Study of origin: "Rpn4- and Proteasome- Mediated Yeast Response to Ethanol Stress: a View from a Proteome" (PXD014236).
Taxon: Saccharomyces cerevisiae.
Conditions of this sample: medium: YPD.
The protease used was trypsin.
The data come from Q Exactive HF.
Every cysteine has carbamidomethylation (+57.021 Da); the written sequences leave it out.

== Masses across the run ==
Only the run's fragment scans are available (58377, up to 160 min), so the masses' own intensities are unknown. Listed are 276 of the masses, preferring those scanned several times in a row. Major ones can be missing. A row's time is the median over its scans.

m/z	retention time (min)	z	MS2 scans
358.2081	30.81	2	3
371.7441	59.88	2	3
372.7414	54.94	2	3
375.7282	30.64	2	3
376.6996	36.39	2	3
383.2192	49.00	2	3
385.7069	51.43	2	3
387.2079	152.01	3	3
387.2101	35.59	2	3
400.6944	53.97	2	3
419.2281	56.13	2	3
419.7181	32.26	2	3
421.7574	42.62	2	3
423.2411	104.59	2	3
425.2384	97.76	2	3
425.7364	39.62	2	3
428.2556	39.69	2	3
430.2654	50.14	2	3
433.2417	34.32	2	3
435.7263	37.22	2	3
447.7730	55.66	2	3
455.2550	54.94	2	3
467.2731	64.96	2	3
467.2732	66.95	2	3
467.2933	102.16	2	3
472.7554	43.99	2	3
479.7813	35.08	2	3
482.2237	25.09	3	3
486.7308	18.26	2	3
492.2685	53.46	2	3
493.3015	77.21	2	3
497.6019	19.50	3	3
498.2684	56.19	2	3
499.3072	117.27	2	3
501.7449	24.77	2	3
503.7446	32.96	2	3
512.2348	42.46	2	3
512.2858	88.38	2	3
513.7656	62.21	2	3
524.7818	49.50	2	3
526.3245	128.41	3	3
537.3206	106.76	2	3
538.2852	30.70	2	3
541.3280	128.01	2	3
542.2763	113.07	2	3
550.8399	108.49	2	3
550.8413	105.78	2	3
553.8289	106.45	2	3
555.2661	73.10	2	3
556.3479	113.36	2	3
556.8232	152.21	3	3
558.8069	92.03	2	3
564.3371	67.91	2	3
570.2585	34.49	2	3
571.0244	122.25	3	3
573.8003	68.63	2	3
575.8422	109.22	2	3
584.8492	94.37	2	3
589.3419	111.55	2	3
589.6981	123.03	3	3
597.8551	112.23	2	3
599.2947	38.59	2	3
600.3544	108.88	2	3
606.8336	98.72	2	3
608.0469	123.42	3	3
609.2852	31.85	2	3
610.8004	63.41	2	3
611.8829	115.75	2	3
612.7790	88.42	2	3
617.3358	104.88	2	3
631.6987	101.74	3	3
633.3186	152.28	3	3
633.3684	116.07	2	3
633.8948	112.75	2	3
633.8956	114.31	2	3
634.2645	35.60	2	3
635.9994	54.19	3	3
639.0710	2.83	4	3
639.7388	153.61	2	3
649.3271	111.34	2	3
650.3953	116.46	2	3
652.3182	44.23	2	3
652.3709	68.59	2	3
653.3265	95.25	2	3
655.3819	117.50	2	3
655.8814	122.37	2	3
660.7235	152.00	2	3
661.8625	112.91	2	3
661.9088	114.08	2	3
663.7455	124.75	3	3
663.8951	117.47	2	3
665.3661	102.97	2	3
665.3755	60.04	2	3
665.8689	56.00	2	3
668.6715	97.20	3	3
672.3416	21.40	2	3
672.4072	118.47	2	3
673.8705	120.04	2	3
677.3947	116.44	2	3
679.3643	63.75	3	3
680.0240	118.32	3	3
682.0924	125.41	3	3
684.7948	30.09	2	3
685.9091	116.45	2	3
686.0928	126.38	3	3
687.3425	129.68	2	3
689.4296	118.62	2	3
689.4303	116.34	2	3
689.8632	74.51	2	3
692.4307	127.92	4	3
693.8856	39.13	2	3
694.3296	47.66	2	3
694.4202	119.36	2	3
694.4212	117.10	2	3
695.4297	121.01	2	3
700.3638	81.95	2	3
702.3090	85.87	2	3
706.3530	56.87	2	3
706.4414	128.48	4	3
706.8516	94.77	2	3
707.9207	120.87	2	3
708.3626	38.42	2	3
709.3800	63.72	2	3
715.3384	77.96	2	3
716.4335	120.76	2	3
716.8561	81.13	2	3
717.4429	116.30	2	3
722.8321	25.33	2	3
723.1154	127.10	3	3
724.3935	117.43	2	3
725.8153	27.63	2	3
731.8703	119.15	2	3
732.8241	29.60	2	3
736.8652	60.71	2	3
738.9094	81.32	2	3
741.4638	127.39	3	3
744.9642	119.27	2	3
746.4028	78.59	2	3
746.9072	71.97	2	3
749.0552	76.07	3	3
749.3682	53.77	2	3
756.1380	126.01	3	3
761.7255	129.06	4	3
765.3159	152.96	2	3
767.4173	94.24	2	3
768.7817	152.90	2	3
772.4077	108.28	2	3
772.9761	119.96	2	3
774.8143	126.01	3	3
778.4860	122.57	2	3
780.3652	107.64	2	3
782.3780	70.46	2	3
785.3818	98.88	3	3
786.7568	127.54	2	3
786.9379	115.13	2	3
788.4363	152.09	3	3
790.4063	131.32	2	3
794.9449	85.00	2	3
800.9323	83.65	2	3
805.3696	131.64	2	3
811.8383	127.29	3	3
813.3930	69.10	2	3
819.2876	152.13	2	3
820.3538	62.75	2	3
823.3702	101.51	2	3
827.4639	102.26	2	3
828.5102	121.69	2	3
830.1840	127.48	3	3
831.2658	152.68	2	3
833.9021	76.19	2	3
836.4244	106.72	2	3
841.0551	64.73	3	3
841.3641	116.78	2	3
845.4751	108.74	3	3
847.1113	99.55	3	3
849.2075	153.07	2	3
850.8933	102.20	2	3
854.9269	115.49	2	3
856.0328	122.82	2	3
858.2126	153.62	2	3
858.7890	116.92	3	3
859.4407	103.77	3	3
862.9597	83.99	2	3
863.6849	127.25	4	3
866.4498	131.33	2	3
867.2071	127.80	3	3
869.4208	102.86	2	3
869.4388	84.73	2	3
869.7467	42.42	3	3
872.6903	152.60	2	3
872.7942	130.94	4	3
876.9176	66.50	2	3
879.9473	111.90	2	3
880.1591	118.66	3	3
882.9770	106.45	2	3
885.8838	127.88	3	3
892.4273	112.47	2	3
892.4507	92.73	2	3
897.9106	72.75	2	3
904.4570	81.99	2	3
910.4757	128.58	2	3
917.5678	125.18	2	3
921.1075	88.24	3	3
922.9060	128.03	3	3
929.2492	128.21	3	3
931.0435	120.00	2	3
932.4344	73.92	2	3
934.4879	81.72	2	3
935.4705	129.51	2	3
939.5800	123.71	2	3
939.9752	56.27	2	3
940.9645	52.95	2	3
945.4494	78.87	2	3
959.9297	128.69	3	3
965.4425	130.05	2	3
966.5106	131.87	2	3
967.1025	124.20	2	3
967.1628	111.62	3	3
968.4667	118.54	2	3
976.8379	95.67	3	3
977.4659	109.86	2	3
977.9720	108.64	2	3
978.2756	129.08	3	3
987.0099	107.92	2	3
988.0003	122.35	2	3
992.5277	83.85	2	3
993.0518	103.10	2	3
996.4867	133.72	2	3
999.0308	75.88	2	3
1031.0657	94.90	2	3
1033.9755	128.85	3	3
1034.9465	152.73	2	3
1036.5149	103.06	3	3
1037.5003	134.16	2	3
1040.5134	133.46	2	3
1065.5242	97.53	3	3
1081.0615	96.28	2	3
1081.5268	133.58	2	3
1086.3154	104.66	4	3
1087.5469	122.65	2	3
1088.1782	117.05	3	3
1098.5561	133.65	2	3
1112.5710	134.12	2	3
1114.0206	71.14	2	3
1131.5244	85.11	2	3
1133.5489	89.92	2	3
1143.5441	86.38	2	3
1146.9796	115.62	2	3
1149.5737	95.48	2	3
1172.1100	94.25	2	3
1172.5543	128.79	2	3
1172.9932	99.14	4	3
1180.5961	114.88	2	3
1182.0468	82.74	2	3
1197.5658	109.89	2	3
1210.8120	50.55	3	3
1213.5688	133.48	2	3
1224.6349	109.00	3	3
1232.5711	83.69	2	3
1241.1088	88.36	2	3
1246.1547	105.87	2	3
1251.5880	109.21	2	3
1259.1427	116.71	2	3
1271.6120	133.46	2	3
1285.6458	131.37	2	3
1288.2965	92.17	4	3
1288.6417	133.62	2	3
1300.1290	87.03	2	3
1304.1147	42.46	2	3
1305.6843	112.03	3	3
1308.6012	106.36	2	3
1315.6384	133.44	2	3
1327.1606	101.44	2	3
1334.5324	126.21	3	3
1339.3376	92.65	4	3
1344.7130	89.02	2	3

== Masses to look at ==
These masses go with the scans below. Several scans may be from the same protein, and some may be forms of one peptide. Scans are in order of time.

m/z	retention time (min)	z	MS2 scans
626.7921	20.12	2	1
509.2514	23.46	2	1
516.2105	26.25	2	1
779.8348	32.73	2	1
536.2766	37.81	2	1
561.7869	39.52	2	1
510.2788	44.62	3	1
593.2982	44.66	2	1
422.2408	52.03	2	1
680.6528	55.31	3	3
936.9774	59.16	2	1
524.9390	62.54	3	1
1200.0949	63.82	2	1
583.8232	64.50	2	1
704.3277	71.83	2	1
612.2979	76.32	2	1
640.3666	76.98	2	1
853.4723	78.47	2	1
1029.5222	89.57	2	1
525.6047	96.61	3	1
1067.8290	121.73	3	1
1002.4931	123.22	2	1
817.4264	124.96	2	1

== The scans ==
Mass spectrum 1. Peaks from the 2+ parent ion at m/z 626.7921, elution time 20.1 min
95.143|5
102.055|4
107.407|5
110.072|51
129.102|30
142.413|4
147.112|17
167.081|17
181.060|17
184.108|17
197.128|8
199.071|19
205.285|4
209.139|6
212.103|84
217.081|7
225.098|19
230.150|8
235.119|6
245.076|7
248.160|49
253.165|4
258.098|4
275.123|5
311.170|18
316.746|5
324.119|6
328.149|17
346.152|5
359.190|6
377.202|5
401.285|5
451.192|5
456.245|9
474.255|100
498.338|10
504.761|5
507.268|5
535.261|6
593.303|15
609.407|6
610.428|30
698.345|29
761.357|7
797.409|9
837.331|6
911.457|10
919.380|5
Labelled peaks: 147.112 (y1), 248.160 (y2), 377.202 (y3), 474.255 (y4), 698.345 (y6), 797.409 (y7), 911.457 (y8), 504.761 (y9^2), 245.076 (b2), 129.102 (y1-H2O), 230.150 (y2-H2O), 359.190 (y3-H2O), 456.245 (y4-H2O), 593.303 (y5-H2O), 324.119 (b3-H2O), 102.055 (a1), 217.081 (a2), 184.108 (int. PN-CO), 212.103 (int. PN), 225.098 (int. SH), 235.119 (int. HP), 311.170 (int. PNV), 328.149 (int. PET), 451.192 (int. SHPE), 535.261 (int. PNVSH), 110.072 (immonium H)
Hits:
1. EDPNVSHPETK	99%
From: Inorganic pyrophosphatase (IPP1, P00817)

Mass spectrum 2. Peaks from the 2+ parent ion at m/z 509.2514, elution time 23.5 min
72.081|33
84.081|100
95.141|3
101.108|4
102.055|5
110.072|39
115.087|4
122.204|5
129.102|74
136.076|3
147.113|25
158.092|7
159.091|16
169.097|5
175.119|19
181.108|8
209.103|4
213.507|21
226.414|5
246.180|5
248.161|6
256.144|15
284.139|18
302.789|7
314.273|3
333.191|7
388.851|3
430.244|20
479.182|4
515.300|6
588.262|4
Labelled peaks: 147.113 (y1), 333.191 (y2), 430.244 (y3), 588.262 (b5), 129.102 (y1-H2O), 101.108 (a1), 84.081 (immonium K-NH3), 102.055 (immonium E), 159.091 (immonium W)
Hits:
1. KTENDPWK	55%
From: Pyridoxamine 5'-phosphate oxidase (PDX3, P38075), if the peptide is right

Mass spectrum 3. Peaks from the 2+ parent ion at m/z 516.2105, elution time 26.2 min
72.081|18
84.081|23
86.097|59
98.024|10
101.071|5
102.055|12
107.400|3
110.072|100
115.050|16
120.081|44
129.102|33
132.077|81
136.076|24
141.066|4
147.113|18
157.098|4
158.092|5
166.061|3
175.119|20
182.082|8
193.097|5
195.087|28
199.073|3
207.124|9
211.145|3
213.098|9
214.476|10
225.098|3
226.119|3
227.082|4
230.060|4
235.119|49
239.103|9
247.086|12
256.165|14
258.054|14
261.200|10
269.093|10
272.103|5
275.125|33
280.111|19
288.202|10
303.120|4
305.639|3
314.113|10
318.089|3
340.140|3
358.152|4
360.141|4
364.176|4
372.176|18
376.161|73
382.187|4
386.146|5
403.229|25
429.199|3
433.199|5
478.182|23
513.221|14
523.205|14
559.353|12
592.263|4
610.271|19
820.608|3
Labelled peaks: 182.082 (y1), 239.103 (y2), 376.161 (y3), 513.221 (y4), 610.271 (y5), 305.639 (y5^2), 358.152 (y3-H2O), 258.054 (b2-NH3), 247.086 (a2), 372.176 (int. PHH), 382.187 (int. FPH), 429.199 (int. PHHG), 110.072 (immonium H), 120.081 (immonium F), 136.076 (immonium Y)
Hits:
1. NCFPHHGY	98%
From: Inorganic pyrophosphatase (IPP1, P00817)

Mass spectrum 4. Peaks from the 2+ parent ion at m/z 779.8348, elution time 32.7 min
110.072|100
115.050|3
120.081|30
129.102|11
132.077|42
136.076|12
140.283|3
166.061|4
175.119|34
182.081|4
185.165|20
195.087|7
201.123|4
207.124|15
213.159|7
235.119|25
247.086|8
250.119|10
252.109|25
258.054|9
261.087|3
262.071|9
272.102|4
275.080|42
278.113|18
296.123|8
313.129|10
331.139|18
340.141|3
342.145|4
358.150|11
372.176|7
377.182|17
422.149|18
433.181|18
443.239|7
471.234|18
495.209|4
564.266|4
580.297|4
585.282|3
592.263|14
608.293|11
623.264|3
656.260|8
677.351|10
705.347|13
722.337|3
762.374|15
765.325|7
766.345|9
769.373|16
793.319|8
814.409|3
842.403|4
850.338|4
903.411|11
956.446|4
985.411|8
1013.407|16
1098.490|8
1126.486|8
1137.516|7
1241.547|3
Compared with scan 3, this peptide measures about 527.25 Da heavier. The peaks in common include that scan's y1. Moved by the same mass: that scan's y2 to 766.345 (y6 here), y3 to 903.411 (y7 here), y5 to 1137.516 (y9 here).
Labelled peaks: 182.081 (y1), 296.123 (y2), 433.181 (y3), 766.345 (y6), 903.411 (y7), 1137.516 (y9), 275.080 (b2), 422.149 (b3), 656.260 (b5), 793.319 (b6), 850.338 (b7), 1013.407 (b8), 1126.486 (b9), 278.113 (y2-H2O), 258.054 (b2-NH3), 247.086 (a2), 765.325 (a6), 985.411 (a8), 1098.490 (a9), 195.087 (int. HG), 207.124 (int. PH-CO), 235.119 (int. PH), 252.109 (int. HN), 358.150 (int. HGY), 372.176 (int. PHH), 471.234 (int. HGYI), 495.209 (int. HHGY), 592.263 (int. PHHGY), 705.347 (int. PHHGYI), 110.072 (immonium H), 120.081 (immonium F), 136.076 (immonium Y)
Hits:
1. NCFPHHGYIHNY	99%
From: Inorganic pyrophosphatase (IPP1, P00817)

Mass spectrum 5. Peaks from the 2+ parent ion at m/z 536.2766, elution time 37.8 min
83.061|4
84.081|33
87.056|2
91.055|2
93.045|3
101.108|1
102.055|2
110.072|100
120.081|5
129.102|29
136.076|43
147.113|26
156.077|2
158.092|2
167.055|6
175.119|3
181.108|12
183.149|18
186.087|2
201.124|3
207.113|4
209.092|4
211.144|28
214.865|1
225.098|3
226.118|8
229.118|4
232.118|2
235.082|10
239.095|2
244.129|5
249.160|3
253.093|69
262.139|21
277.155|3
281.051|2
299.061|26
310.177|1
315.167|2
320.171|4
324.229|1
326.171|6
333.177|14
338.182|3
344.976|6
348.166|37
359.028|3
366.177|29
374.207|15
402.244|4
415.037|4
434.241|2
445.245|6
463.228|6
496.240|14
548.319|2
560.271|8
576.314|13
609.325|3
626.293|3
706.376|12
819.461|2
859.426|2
Labelled peaks: 147.113 (y1), 262.139 (y2), 333.177 (y3), 496.240 (y4), 609.325 (y5), 706.376 (y6), 819.461 (y7), 253.093 (b2), 366.177 (b3), 463.228 (b4), 232.118 (b4^2), 576.314 (b5), 129.102 (y1-H2O), 244.129 (y2-H2O), 315.167 (y3-H2O), 235.082 (b2-H2O), 348.166 (b3-H2O), 225.098 (a2), 338.182 (a3), 548.319 (a5), 183.149 (int. IP-CO), 201.124 (int. DI-CO), 211.144 (int. IP), 229.118 (int. DI), 249.160 (int. LY-CO), 277.155 (int. LY), 324.229 (int. IPL), 326.171 (int. DIP), 374.207 (int. PLY), 445.245 (int. PLYA), 560.271 (int. PLYAD), 84.081 (immonium K-NH3), 101.108 (immonium K), 110.072 (immonium H), 136.076 (immonium Y)
Hits:
1. HDIPLYADK	99%
From: Inorganic pyrophosphatase (IPP1, P00817)

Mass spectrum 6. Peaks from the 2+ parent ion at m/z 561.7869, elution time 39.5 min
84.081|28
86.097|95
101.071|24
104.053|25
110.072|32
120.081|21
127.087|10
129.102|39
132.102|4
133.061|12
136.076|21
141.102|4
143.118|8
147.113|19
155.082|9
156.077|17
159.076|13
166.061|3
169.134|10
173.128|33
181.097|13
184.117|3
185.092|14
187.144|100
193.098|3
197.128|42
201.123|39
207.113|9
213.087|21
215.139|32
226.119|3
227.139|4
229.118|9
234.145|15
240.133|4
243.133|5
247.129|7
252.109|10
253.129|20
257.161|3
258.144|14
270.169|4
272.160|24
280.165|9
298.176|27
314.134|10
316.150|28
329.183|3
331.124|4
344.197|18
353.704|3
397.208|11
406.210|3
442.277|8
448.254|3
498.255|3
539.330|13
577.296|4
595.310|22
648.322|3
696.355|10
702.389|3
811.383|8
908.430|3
Labelled peaks: 147.113 (y1), 234.145 (y2), 397.208 (y3), 498.255 (y4), 595.310 (y5), 696.355 (y6), 811.383 (y7), 908.430 (y8), 215.139 (b2), 129.102 (y1-H2O), 577.296 (y5-H2O), 197.128 (b2-H2O), 187.144 (a2), 314.134 (int. PDT), 84.081 (immonium K-NH3), 86.097 (immonium L/I), 136.076 (immonium Y)
Hits:
1. TLPDTPTYSK	99%
From: Inorganic pyrophosphatase (IPP1, P00817)

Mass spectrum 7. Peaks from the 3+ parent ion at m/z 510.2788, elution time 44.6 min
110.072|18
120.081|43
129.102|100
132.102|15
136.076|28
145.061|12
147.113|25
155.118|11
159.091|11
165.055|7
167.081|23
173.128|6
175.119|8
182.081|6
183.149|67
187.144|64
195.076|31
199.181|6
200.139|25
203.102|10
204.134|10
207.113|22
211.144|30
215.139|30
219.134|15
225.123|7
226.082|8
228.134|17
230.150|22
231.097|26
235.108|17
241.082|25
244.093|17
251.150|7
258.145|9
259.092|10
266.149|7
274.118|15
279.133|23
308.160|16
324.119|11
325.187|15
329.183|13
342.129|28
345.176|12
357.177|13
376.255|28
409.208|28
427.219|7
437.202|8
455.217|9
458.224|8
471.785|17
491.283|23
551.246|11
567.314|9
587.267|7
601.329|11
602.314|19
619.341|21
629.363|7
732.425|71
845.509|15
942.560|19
Labelled peaks: 147.113 (y1), 376.255 (y3), 491.283 (y4), 619.341 (y5), 732.425 (y6), 845.509 (y7), 942.560 (y8), 471.785 (y8^2), 259.092 (b2), 587.267 (b5), 129.102 (y1-H2O), 601.329 (y5-H2O), 602.314 (y5-NH3), 241.082 (b2-H2O), 342.129 (b3-H2O), 455.217 (b4-H2O), 231.097 (a2), 325.187 (int. LNP), 329.183 (int. TLN), 345.176 (int. DTK), 357.177 (int. IQD), 458.224 (int. ETLN), 567.314 (int. PIIQD)
Hits:
1. EETLNPIIQDTKK	99%
From: Inorganic pyrophosphatase (IPP1, P00817)

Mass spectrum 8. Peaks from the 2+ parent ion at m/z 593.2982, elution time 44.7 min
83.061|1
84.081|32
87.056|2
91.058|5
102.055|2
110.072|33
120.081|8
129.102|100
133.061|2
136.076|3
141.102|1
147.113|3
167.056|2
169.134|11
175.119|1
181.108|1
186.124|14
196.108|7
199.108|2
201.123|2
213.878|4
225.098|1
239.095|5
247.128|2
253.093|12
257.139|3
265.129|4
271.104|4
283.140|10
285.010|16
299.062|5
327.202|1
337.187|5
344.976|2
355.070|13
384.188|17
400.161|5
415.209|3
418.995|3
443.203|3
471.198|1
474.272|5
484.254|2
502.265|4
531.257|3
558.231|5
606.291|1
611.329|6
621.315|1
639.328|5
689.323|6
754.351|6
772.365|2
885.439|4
Labelled peaks: 247.128 (y2), 384.188 (y3), 531.257 (y4), 689.323 (y6), 885.439 (y8), 283.140 (b3-H2O), 400.161 (int. FHD), 443.203 (int. SAFH), 471.198 (int. AFHD), 502.265 (int. PVSAF), 639.328 (int. PVSAFH), 84.081 (immonium K-NH3), 110.072 (immonium H), 120.081 (immonium F)
Hits:
1. DGKPVSAFHDI	75%
From: Inorganic pyrophosphatase (IPP1, P00817), if the peptide is right

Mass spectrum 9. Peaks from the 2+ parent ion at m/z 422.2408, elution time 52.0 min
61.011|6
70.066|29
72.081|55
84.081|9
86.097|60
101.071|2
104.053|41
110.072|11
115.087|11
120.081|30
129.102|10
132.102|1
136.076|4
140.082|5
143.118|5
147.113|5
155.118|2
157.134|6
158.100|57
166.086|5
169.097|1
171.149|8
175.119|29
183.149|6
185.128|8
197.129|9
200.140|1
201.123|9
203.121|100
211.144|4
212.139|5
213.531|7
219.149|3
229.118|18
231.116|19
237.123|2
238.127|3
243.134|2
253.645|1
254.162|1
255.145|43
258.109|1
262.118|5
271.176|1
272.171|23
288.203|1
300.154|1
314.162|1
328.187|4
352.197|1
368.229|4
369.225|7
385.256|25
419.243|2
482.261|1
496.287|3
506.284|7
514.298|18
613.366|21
Labelled peaks: 175.119 (y1), 272.171 (y2), 385.256 (y3), 514.298 (y4), 613.366 (y5), 231.116 (b2), 254.162 (y2-H2O), 255.145 (y2-NH3), 368.229 (y3-NH3), 496.287 (y4-H2O), 203.121 (a2), 183.149 (int. IP-CO), 201.123 (int. VE-CO), 211.144 (int. IP), 229.118 (int. VE), 243.134 (int. EI), 328.187 (int. VVE), 70.066 (immonium P), 72.081 (immonium V), 86.097 (immonium L/I), 104.053 (immonium M)
Hits:
1. MVVEIPR	98%
From: Inorganic pyrophosphatase (IPP1, P00817)

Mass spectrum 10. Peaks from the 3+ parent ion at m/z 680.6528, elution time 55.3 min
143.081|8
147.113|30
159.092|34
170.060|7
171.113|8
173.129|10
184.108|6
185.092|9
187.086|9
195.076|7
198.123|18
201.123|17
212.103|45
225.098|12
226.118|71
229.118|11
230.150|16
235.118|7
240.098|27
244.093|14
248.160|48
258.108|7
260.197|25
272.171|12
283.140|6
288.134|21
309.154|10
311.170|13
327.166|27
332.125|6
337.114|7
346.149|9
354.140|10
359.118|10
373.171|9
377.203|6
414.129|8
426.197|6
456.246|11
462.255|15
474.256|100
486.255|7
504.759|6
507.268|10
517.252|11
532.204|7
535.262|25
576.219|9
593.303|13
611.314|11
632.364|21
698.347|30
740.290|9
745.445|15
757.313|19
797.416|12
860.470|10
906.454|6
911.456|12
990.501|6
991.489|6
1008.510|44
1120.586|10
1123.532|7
Relative to scan 1, the neutral mass is about 787.37 Da heavier. Recurring here: that scan's y1, y2, y3, y4, y6, y7, y8 and y9^2.
Labelled peaks: 147.113 (y1), 248.160 (y2), 377.203 (y3), 474.256 (y4), 611.314 (y5), 698.347 (y6), 797.416 (y7), 911.456 (y8), 1008.510 (y9), 504.759 (y9^2), 1123.532 (y10), 230.150 (y2-H2O), 456.246 (y4-H2O), 229.118 (y4-NH3^2), 593.303 (y5-H2O), 990.501 (y9-H2O), 991.489 (y9-NH3), 309.154 (int. PQT-H2O), 311.170 (int. PNV), 327.166 (int. PQT), 426.197 (int. DPNV), 532.204 (int. TWED), 535.262 (int. PNVSH), 757.313 (int. PQTWED), 159.092 (immonium W)
Hits:
1. GAFPQTWEDPNVSHPETK	99%
From: Inorganic pyrophosphatase (IPP1, P00817)

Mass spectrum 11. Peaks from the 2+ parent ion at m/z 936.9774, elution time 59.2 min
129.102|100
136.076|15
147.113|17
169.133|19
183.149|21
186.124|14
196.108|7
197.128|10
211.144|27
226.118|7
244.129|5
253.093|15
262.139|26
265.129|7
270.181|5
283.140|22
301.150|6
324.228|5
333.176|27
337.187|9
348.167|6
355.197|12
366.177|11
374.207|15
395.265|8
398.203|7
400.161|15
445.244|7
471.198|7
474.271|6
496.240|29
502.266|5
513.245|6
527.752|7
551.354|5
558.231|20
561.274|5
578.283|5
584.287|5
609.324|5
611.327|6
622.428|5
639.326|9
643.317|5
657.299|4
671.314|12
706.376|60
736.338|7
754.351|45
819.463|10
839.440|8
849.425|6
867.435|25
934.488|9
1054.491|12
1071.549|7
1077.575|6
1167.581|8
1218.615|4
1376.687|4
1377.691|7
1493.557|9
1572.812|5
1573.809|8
Compared with scan 5, this peptide measures about 801.40 Da heavier. Shared peaks include that scan's y1, y2, y3, y4, y5, y6 and y7. Shifted by that mass: scan 5's b2 to 1054.491 (b10 here), b3 to 1167.581 (b11 here).
Labelled peaks: 147.113 (y1), 262.139 (y2), 333.176 (y3), 496.240 (y4), 609.324 (y5), 706.376 (y6), 819.463 (y7), 934.488 (y8), 1071.549 (y9), 1218.615 (y10), 1376.687 (y12), 1572.812 (y14), 301.150 (b3), 398.203 (b4), 1054.491 (b10), 527.752 (b10^2), 1167.581 (b11), 584.287 (b11^2), 129.102 (y1-H2O), 244.129 (y2-H2O), 283.140 (b3-H2O), 324.228 (int. IPL), 355.197 (int. PVSA), 366.177 (int. HDI), 374.207 (int. PLY), 400.161 (int. FHD), 445.244 (int. PLYA), 471.198 (int. AFHD), 502.266 (int. PVSAF), 513.245 (int. FHDI), 639.326 (int. PVSAFH), 136.076 (immonium Y), 1377.691 (y12 13C), 1573.809 (y14 13C)
Hits:
1. DGKPVSAFHDIPLYADK	98%
From: Inorganic pyrophosphatase (IPP1, P00817)

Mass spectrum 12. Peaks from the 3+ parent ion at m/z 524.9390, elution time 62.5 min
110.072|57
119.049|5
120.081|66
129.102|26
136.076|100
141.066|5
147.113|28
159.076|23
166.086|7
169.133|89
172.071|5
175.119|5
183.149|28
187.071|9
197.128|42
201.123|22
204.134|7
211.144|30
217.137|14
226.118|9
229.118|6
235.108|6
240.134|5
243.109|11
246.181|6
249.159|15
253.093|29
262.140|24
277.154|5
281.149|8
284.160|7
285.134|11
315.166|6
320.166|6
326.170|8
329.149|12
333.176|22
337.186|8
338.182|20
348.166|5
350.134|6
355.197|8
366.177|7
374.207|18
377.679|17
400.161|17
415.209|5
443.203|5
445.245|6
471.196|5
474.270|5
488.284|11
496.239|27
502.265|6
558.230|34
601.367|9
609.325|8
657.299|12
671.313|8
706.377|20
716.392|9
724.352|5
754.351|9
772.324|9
Relative to scan 11, the neutral mass is about 300.15 Da lighter. The peaks in common include scan 11's y1, y2, y3, y4, y5 and y6. Shifted by that mass, divided by the ion's charge: scan 11's b10 to 754.351 (b7 here), b10^2 to 377.679 (b7^2 here).
Labelled peaks: 147.113 (y1), 262.140 (y2), 333.176 (y3), 496.239 (y4), 609.325 (y5), 706.377 (y6), 197.128 (b2), 284.160 (b3), 355.197 (b4), 502.265 (b5), 320.166 (b6^2), 754.351 (b7), 377.679 (b7^2), 129.102 (y1-H2O), 315.166 (y3-H2O), 337.186 (b4-H2O), 169.133 (a2), 474.270 (a5), 141.066 (int. SA-H2O), 159.076 (int. SA), 183.149 (int. IP-CO), 187.071 (int. AD), 201.123 (int. DI-CO), 211.144 (int. IP), 229.118 (int. DI), 235.108 (int. YA), 249.159 (int. LY-CO), 253.093 (int. HD), 277.154 (int. LY), 285.134 (int. FH), 326.170 (int. DIP), 350.134 (int. YAD), 366.177 (int. HDI), 374.207 (int. PLY), 400.161 (int. FHD), 443.203 (int. SAFH), 445.245 (int. PLYA), 471.196 (int. AFHD), 110.072 (immonium H), 120.081 (immonium F), 136.076 (immonium Y)
Hits:
1. PVSAFHDIPLYADK	99%
From: Inorganic pyrophosphatase (IPP1, P00817)

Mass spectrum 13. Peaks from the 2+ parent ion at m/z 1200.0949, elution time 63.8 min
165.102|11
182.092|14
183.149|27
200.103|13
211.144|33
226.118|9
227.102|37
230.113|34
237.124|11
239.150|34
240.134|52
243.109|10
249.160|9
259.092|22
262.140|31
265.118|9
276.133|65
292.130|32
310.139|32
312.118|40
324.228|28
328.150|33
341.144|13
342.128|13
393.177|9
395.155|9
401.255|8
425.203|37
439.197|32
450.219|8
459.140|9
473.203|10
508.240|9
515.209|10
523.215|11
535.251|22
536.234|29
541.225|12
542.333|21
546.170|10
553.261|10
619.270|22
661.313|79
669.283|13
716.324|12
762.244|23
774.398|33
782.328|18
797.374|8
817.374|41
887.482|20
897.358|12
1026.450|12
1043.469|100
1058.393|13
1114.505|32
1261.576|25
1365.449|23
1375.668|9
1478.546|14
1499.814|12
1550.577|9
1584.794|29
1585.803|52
Labelled peaks: 262.140 (y2), 425.203 (y3), 553.261 (y4), 716.324 (y5), 817.374 (y6), 1043.469 (y8), 1114.505 (y9), 1261.576 (y10), 1584.794 (y13), 200.103 (b2), 535.251 (y4-H2O), 536.234 (y4-NH3), 1026.450 (y8-NH3), 182.092 (b2-H2O), 312.118 (b3-NH3), 541.225 (b5-H2O), 669.283 (b6-H2O), 797.374 (b7-H2O), 310.139 (int. PET-H2O), 324.228 (int. PII), 328.150 (int. PET), 393.177 (int. TYQ), 542.333 (int. PIIFA), 619.270 (int. PETYQ), 1585.803 (y13 13C)
Hits:
1. QAEETQKPIIFAPETYQYDK	99%
From: Pyridoxamine 5'-phosphate oxidase (PDX3, P38075)

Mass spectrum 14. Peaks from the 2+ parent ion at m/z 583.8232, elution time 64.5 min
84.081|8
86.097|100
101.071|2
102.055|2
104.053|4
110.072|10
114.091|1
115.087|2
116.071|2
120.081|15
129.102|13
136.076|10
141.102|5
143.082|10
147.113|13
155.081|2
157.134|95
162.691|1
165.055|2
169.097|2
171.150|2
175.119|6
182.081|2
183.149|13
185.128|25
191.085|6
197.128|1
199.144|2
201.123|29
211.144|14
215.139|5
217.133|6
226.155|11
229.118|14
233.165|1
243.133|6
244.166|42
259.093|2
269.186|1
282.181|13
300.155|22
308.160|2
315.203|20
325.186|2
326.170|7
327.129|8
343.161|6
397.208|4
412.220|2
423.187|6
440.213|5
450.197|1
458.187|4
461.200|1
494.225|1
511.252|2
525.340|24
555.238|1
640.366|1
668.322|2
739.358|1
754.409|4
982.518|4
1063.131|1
Labelled peaks: 147.113 (y1), 244.166 (y2), 315.203 (y3), 525.340 (y5), 640.366 (y6), 754.409 (y7), 982.518 (y9), 185.128 (b2), 300.155 (b3), 739.358 (b7), 129.102 (y1-H2O), 226.155 (y2-H2O), 157.134 (a2), 141.102 (int. AP-CO), 169.097 (int. AP), 183.149 (int. PL-CO), 201.123 (int. ID-CO), 211.144 (int. PL), 229.118 (int. ID), 282.181 (int. PLA), 326.170 (int. DPL), 327.129 (int. NDP), 343.161 (int. DIN), 397.208 (int. DPLA), 440.213 (int. INDP), 458.187 (int. DIND), 84.081 (immonium K-NH3), 86.097 (immonium L/I)
Hits:
1. AIDINDPLAPK	99%
From: Inorganic pyrophosphatase (IPP1, P00817)

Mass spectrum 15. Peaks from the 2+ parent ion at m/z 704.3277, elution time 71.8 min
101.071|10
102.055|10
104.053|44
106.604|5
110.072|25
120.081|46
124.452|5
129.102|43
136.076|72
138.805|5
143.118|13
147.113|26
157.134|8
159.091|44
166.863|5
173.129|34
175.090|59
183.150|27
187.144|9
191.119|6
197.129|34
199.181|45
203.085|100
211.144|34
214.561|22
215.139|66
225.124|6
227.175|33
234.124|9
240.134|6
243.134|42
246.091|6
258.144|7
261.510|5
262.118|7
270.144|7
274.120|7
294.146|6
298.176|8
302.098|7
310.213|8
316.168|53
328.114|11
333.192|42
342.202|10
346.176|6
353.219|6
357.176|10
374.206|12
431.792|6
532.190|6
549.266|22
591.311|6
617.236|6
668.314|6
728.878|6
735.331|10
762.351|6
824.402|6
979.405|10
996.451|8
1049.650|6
Labelled peaks: 147.113 (y1), 333.192 (y2), 549.266 (y4), 735.331 (y6), 979.405 (y8), 203.085 (b2), 316.168 (b3), 129.102 (y1-H2O), 175.090 (a2), 302.098 (int. DEG), 342.202 (int. LLD), 102.055 (immonium E), 104.053 (immonium M), 159.091 (immonium W)
Hits:
1. MALLDEGETDWK	99%
From: Inorganic pyrophosphatase (IPP1, P00817)

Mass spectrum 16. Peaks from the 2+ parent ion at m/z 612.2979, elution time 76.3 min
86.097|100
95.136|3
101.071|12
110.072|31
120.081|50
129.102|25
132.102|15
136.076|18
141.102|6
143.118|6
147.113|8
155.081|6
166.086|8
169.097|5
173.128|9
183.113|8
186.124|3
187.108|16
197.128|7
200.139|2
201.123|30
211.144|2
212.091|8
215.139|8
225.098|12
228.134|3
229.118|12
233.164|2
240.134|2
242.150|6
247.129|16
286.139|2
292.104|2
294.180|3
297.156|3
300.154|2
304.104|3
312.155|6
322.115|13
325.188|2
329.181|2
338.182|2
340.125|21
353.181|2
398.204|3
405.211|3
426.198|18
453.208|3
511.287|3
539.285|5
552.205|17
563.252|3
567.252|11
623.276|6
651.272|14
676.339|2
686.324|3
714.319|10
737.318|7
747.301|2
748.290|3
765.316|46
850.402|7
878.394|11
Labelled peaks: 132.102 (y1), 247.129 (y2), 340.125 (b3), 552.205 (b5), 651.272 (b6), 765.316 (b7), 878.394 (b8), 229.118 (y2-H2O), 322.115 (b3-H2O), 747.301 (b7-H2O), 748.290 (b7-NH3), 623.276 (a6), 737.318 (a7), 850.402 (a8), 200.139 (int. NI-CO), 225.098 (int. SH), 228.134 (int. NI), 312.155 (int. PDV), 426.198 (int. PDVN), 539.285 (int. PDVNI), 86.097 (immonium L/I), 110.072 (immonium H)
Hits:
1. DSHPDVNIVDL	99%
From: Arginine--tRNA ligase, cytoplasmic (YDR341C, Q05506)

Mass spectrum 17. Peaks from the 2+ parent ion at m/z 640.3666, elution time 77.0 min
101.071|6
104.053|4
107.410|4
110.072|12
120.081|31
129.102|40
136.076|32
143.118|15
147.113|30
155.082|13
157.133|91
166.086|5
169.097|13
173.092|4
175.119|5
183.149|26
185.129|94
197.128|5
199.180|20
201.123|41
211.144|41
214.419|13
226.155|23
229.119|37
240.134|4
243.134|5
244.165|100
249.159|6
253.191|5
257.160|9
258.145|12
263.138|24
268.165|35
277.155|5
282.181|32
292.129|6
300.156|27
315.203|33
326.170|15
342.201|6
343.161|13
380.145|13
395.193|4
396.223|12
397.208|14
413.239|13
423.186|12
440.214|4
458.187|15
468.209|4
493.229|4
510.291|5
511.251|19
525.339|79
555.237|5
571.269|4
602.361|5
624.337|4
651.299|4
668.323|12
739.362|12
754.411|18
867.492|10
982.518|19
Relative to scan 14, the neutral mass is about 113.09 Da heavier. Recurring here: that scan's y1, y2, y3, y5, y7 and y9. Shifted by that mass: scan 14's b3 to 413.239 (b4 here).
Labelled peaks: 147.113 (y1), 244.165 (y2), 315.203 (y3), 525.339 (y5), 754.411 (y7), 867.492 (y8), 982.518 (y9), 185.129 (b2), 413.239 (b4), 129.102 (y1-H2O), 226.155 (y2-H2O), 157.133 (a2), 282.181 (int. PLA), 300.156 (int. AID), 326.170 (int. DPL), 342.201 (int. IDI), 343.161 (int. DIN), 397.208 (int. DPLA), 440.214 (int. INDP), 458.187 (int. DIND)
Hits:
1. IAIDINDPLAPK	99%
From: Inorganic pyrophosphatase (IPP1, P00817)

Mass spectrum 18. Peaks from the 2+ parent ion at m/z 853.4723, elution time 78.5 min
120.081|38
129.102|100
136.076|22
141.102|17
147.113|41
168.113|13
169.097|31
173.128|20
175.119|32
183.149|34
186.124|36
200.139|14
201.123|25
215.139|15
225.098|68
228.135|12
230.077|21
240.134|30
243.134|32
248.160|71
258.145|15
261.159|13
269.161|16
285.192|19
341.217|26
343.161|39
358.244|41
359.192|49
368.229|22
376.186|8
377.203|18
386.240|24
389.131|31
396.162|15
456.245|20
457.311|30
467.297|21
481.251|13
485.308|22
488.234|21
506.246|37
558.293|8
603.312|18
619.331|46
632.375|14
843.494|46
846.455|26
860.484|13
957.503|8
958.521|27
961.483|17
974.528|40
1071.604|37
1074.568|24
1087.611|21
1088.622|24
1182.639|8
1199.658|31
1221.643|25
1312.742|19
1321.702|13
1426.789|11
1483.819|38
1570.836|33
Labelled peaks: 147.113 (y1), 248.160 (y2), 377.203 (y3), 506.246 (y4), 619.331 (y5), 846.455 (y7), 961.483 (y8), 1074.568 (y9), 1221.643 (y10), 186.124 (b2), 386.240 (b4), 485.308 (b5), 632.375 (b6), 860.484 (b8), 974.528 (b9), 1087.611 (b10), 129.102 (y1-H2O), 359.192 (y3-H2O), 488.234 (y4-H2O), 168.113 (b2-H2O), 169.097 (b2-NH3), 269.161 (b3-H2O), 368.229 (b4-H2O), 467.297 (b5-H2O), 957.503 (b9-NH3), 358.244 (a4), 457.311 (a5), 173.128 (int. TV-CO), 200.139 (int. NI-CO), 201.123 (int. TV), 215.139 (int. LE-CO), 228.135 (int. NI), 230.077 (int. DN), 240.134 (int. GTV-H2O), 243.134 (int. LE), 258.145 (int. GTV), 261.159 (int. FL), 341.217 (int. NIL), 343.161 (int. LDN), 376.186 (int. FLD), 456.245 (int. LDNI), 120.081 (immonium F), 1088.622 (b10 13C)
Hits:
1. KGTVVFLDNILEETK	98%
From: Arginine--tRNA ligase, cytoplasmic (YDR341C, Q05506)

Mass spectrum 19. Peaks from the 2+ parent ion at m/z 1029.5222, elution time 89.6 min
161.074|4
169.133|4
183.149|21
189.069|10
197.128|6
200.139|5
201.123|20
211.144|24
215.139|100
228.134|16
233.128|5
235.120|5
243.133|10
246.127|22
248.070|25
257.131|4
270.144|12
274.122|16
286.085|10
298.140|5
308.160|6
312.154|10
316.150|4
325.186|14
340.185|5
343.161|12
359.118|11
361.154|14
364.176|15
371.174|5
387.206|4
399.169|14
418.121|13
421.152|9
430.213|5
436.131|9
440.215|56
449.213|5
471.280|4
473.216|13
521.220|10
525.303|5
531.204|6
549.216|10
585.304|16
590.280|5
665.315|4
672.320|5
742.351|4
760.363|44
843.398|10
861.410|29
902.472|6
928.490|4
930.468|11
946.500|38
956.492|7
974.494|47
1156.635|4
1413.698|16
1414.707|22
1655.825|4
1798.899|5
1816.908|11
Labelled peaks: 215.139 (y2), 449.213 (b3), 760.363 (b6), 861.410 (b7), 974.494 (b8), 1413.698 (b12), 1655.825 (b14), 197.128 (y2-H2O), 742.351 (b6-H2O), 843.398 (b7-H2O), 946.500 (a8), 298.140 (int. VDT-H2O), 312.154 (int. PVD), 316.150 (int. VDT), 325.186 (int. PLN), 343.161 (int. LND), 440.215 (int. PLND), 1414.707 (b12 13C)
Hits:
1. EYRPVDTIPLNDLESTPV	80%
2. EYRPVDTIPLDNLESTPV	5%
The order of two neighbouring residues is in doubt.
From: Uncharacterized membrane protein YCR061W (YCR061W, P25639), if the peptide is right

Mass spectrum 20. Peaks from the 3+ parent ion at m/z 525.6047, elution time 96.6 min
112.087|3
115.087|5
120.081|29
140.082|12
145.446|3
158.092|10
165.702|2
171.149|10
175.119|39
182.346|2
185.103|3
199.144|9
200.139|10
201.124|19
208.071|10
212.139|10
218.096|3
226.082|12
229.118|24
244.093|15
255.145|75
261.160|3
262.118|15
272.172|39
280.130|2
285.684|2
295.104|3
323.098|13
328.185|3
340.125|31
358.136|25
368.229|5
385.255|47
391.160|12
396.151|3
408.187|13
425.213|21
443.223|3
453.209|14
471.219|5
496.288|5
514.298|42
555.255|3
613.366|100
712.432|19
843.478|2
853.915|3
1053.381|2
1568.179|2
Compared with scan 9, this peptide measures about 731.33 Da heavier. The peaks in common include that scan's y1, y2, y3, y4 and y5.
Labelled peaks: 175.119 (y1), 272.172 (y2), 385.255 (y3), 514.298 (y4), 613.366 (y5), 712.432 (y6), 843.478 (y7), 244.093 (b2), 358.136 (b3), 471.219 (b4), 158.092 (y1-NH3), 255.145 (y2-NH3), 368.229 (y3-NH3), 496.288 (y4-H2O), 226.082 (b2-H2O), 340.125 (b3-H2O), 453.209 (b4-H2O), 443.223 (a4), 171.149 (int. VV-CO), 199.144 (int. VV), 201.124 (int. VE-CO), 229.118 (int. VE), 261.160 (int. IF), 262.118 (int. FN), 328.185 (int. VVE), 112.087 (immonium R-NH3), 120.081 (immonium F)
Hits:
1. ENNIFNMVVEIPR	99%
From: Inorganic pyrophosphatase (IPP1, P00817)

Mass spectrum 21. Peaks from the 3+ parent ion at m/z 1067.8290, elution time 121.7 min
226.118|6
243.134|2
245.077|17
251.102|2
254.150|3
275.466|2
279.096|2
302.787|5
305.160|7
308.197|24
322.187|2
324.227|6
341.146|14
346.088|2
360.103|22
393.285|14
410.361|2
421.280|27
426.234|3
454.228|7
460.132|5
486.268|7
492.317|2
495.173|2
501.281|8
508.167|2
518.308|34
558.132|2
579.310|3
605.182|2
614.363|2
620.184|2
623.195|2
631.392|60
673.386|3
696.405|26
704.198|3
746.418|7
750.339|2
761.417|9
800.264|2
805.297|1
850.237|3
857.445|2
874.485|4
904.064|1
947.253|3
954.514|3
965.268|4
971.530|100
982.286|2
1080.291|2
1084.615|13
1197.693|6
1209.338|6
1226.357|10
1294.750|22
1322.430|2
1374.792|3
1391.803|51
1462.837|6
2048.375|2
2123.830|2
Labelled peaks: 322.187 (y2), 518.308 (y4), 631.392 (y5), 746.418 (y6), 874.485 (y7), 971.530 (y8), 486.268 (y8^2), 1084.615 (y9), 1197.693 (y10), 1294.750 (y11), 1391.803 (y12), 696.405 (y12^2), 1462.837 (y13), 245.077 (b2), 360.103 (b3), 982.286 (b8), 1226.357 (b10), 305.160 (y2-NH3), 501.281 (y4-NH3), 614.363 (y5-NH3), 857.445 (y7-NH3), 620.184 (b5-H2O), 850.237 (b7-NH3), 965.268 (b8-NH3), 1080.291 (b9-NH3), 1209.338 (b10-NH3), 226.118 (int. PQ), 243.134 (int. EI), 251.102 (int. DY-CO), 279.096 (int. DY), 308.197 (int. PPL), 324.227 (int. PLL), 341.146 (int. PQD), 346.088 (int. DDD), 421.280 (int. PPLL), 454.228 (int. LPQD), 460.132 (int. DNDD), 508.167 (int. DYDN)
Hits:
1. DEDYDNDDDEIASIEAPPLLPQDIPVFR	99%
From: Uncharacterized membrane protein YCR061W (YCR061W, P25639)

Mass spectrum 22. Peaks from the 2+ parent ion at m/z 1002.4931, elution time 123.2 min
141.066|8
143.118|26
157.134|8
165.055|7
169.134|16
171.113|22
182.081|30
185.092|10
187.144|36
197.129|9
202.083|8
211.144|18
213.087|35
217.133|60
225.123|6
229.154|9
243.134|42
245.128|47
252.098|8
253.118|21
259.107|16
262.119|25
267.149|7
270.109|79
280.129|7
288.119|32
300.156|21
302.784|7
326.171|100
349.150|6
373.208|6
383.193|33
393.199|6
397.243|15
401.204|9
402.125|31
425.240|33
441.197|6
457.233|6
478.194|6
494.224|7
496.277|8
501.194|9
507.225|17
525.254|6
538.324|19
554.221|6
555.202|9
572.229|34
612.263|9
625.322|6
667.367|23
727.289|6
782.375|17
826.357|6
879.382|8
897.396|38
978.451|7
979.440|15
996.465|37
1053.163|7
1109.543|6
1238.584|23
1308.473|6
Labelled peaks: 182.081 (y1), 253.118 (y2), 171.113 (b2), 572.229 (b6), 782.375 (b8), 897.396 (b9), 996.465 (b10), 1109.543 (b11), 1238.584 (b12), 554.221 (b6-H2O), 555.202 (b6-NH3), 879.382 (b9-H2O), 978.451 (b10-H2O), 979.440 (b10-NH3), 143.118 (a2), 270.109 (int. GET-H2O), 288.119 (int. GET), 300.156 (int. EIG), 326.171 (int. DPI), 401.204 (int. IGET), 402.125 (int. GDND), 425.240 (int. PIDV), 441.197 (int. DPID), 457.233 (int. DVLE), 538.324 (int. PIDVL), 667.367 (int. PIDVLE)
Hits:
1. AVGDNDPIDVLEIGETIAY	99%
From: Inorganic pyrophosphatase (IPP1, P00817)

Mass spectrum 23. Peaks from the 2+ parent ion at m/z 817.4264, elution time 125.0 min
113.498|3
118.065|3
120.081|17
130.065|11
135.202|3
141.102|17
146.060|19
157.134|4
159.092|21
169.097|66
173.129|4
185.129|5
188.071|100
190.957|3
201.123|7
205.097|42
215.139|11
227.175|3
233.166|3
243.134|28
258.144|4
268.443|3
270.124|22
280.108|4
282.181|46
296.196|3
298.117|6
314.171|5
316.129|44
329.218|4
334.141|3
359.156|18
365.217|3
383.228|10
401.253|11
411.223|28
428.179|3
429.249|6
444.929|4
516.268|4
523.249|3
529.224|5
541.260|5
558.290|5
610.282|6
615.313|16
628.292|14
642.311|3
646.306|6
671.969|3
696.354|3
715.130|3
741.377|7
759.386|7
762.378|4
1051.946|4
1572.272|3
Labelled peaks: 205.097 (y1), 334.141 (y2), 615.313 (y5), 762.378 (y6), 201.123 (b2), 258.144 (b3), 646.306 (b7), 759.386 (b8), 316.129 (y2-H2O), 541.260 (b6-H2O), 628.292 (b7-H2O), 741.377 (b8-H2O), 173.129 (a2), 282.181 (int. PAL), 314.171 (int. ALE), 359.156 (int. SGVD), 411.223 (int. PALE), 429.249 (int. IFPA), 120.081 (immonium F), 159.092 (immonium W)
Hits:
1. ISGVDSSLIFPALEW	99%
From: Arginine--tRNA ligase, cytoplasmic (YDR341C, Q05506)

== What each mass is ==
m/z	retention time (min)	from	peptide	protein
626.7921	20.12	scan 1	EDPNVSHPETK	IPP1
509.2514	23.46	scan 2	KTENDPWK (uncertain)	PDX3, if the peptide is right
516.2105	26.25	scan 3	NCFPHHGY	IPP1
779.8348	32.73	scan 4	NCFPHHGYIHNY	IPP1
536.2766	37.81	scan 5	HDIPLYADK	IPP1
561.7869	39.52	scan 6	TLPDTPTYSK	IPP1
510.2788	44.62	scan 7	EETLNPIIQDTKK	IPP1
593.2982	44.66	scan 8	DGKPVSAFHDI (uncertain)	IPP1, if the peptide is right
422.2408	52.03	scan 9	MVVEIPR	IPP1
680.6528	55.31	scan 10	GAFPQTWEDPNVSHPETK	IPP1
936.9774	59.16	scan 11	DGKPVSAFHDIPLYADK	IPP1
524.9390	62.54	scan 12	PVSAFHDIPLYADK	IPP1
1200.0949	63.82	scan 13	QAEETQKPIIFAPETYQYDK	PDX3
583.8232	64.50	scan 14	AIDINDPLAPK	IPP1
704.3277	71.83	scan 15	MALLDEGETDWK	IPP1
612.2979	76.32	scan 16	DSHPDVNIVDL	YDR341C
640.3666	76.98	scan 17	IAIDINDPLAPK	IPP1
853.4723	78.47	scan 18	KGTVVFLDNILEETK	YDR341C
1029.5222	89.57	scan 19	EYRPVDTIPLNDLESTPV (uncertain)	YCR061W, if the peptide is right
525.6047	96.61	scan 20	ENNIFNMVVEIPR	IPP1
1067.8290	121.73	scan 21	DEDYDNDDDEIASIEAPPLLPQDIPVFR	YCR061W
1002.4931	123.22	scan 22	AVGDNDPIDVLEIGETIAY	IPP1
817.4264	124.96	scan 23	ISGVDSSLIFPALEW	YDR341C

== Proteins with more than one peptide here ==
- Scans 1, 3, 4, 5, 6, 7, 9, 10, 11, 12, 14, 15, 17, 20 and 22: 15 peptides of Inorganic pyrophosphatase (IPP1, P00817). These scans cover residues 23-52, 63-75, 83-131, 144-155, 157-168 and 247-256 of its 287 residues. Scan 8 may belong here too.
- Scans 16, 18 and 23: 3 peptides of Arginine--tRNA ligase, cytoplasmic (YDR341C, Q05506). These scans cover residues 24-34, 46-60 and 412-426 of its 607 residues.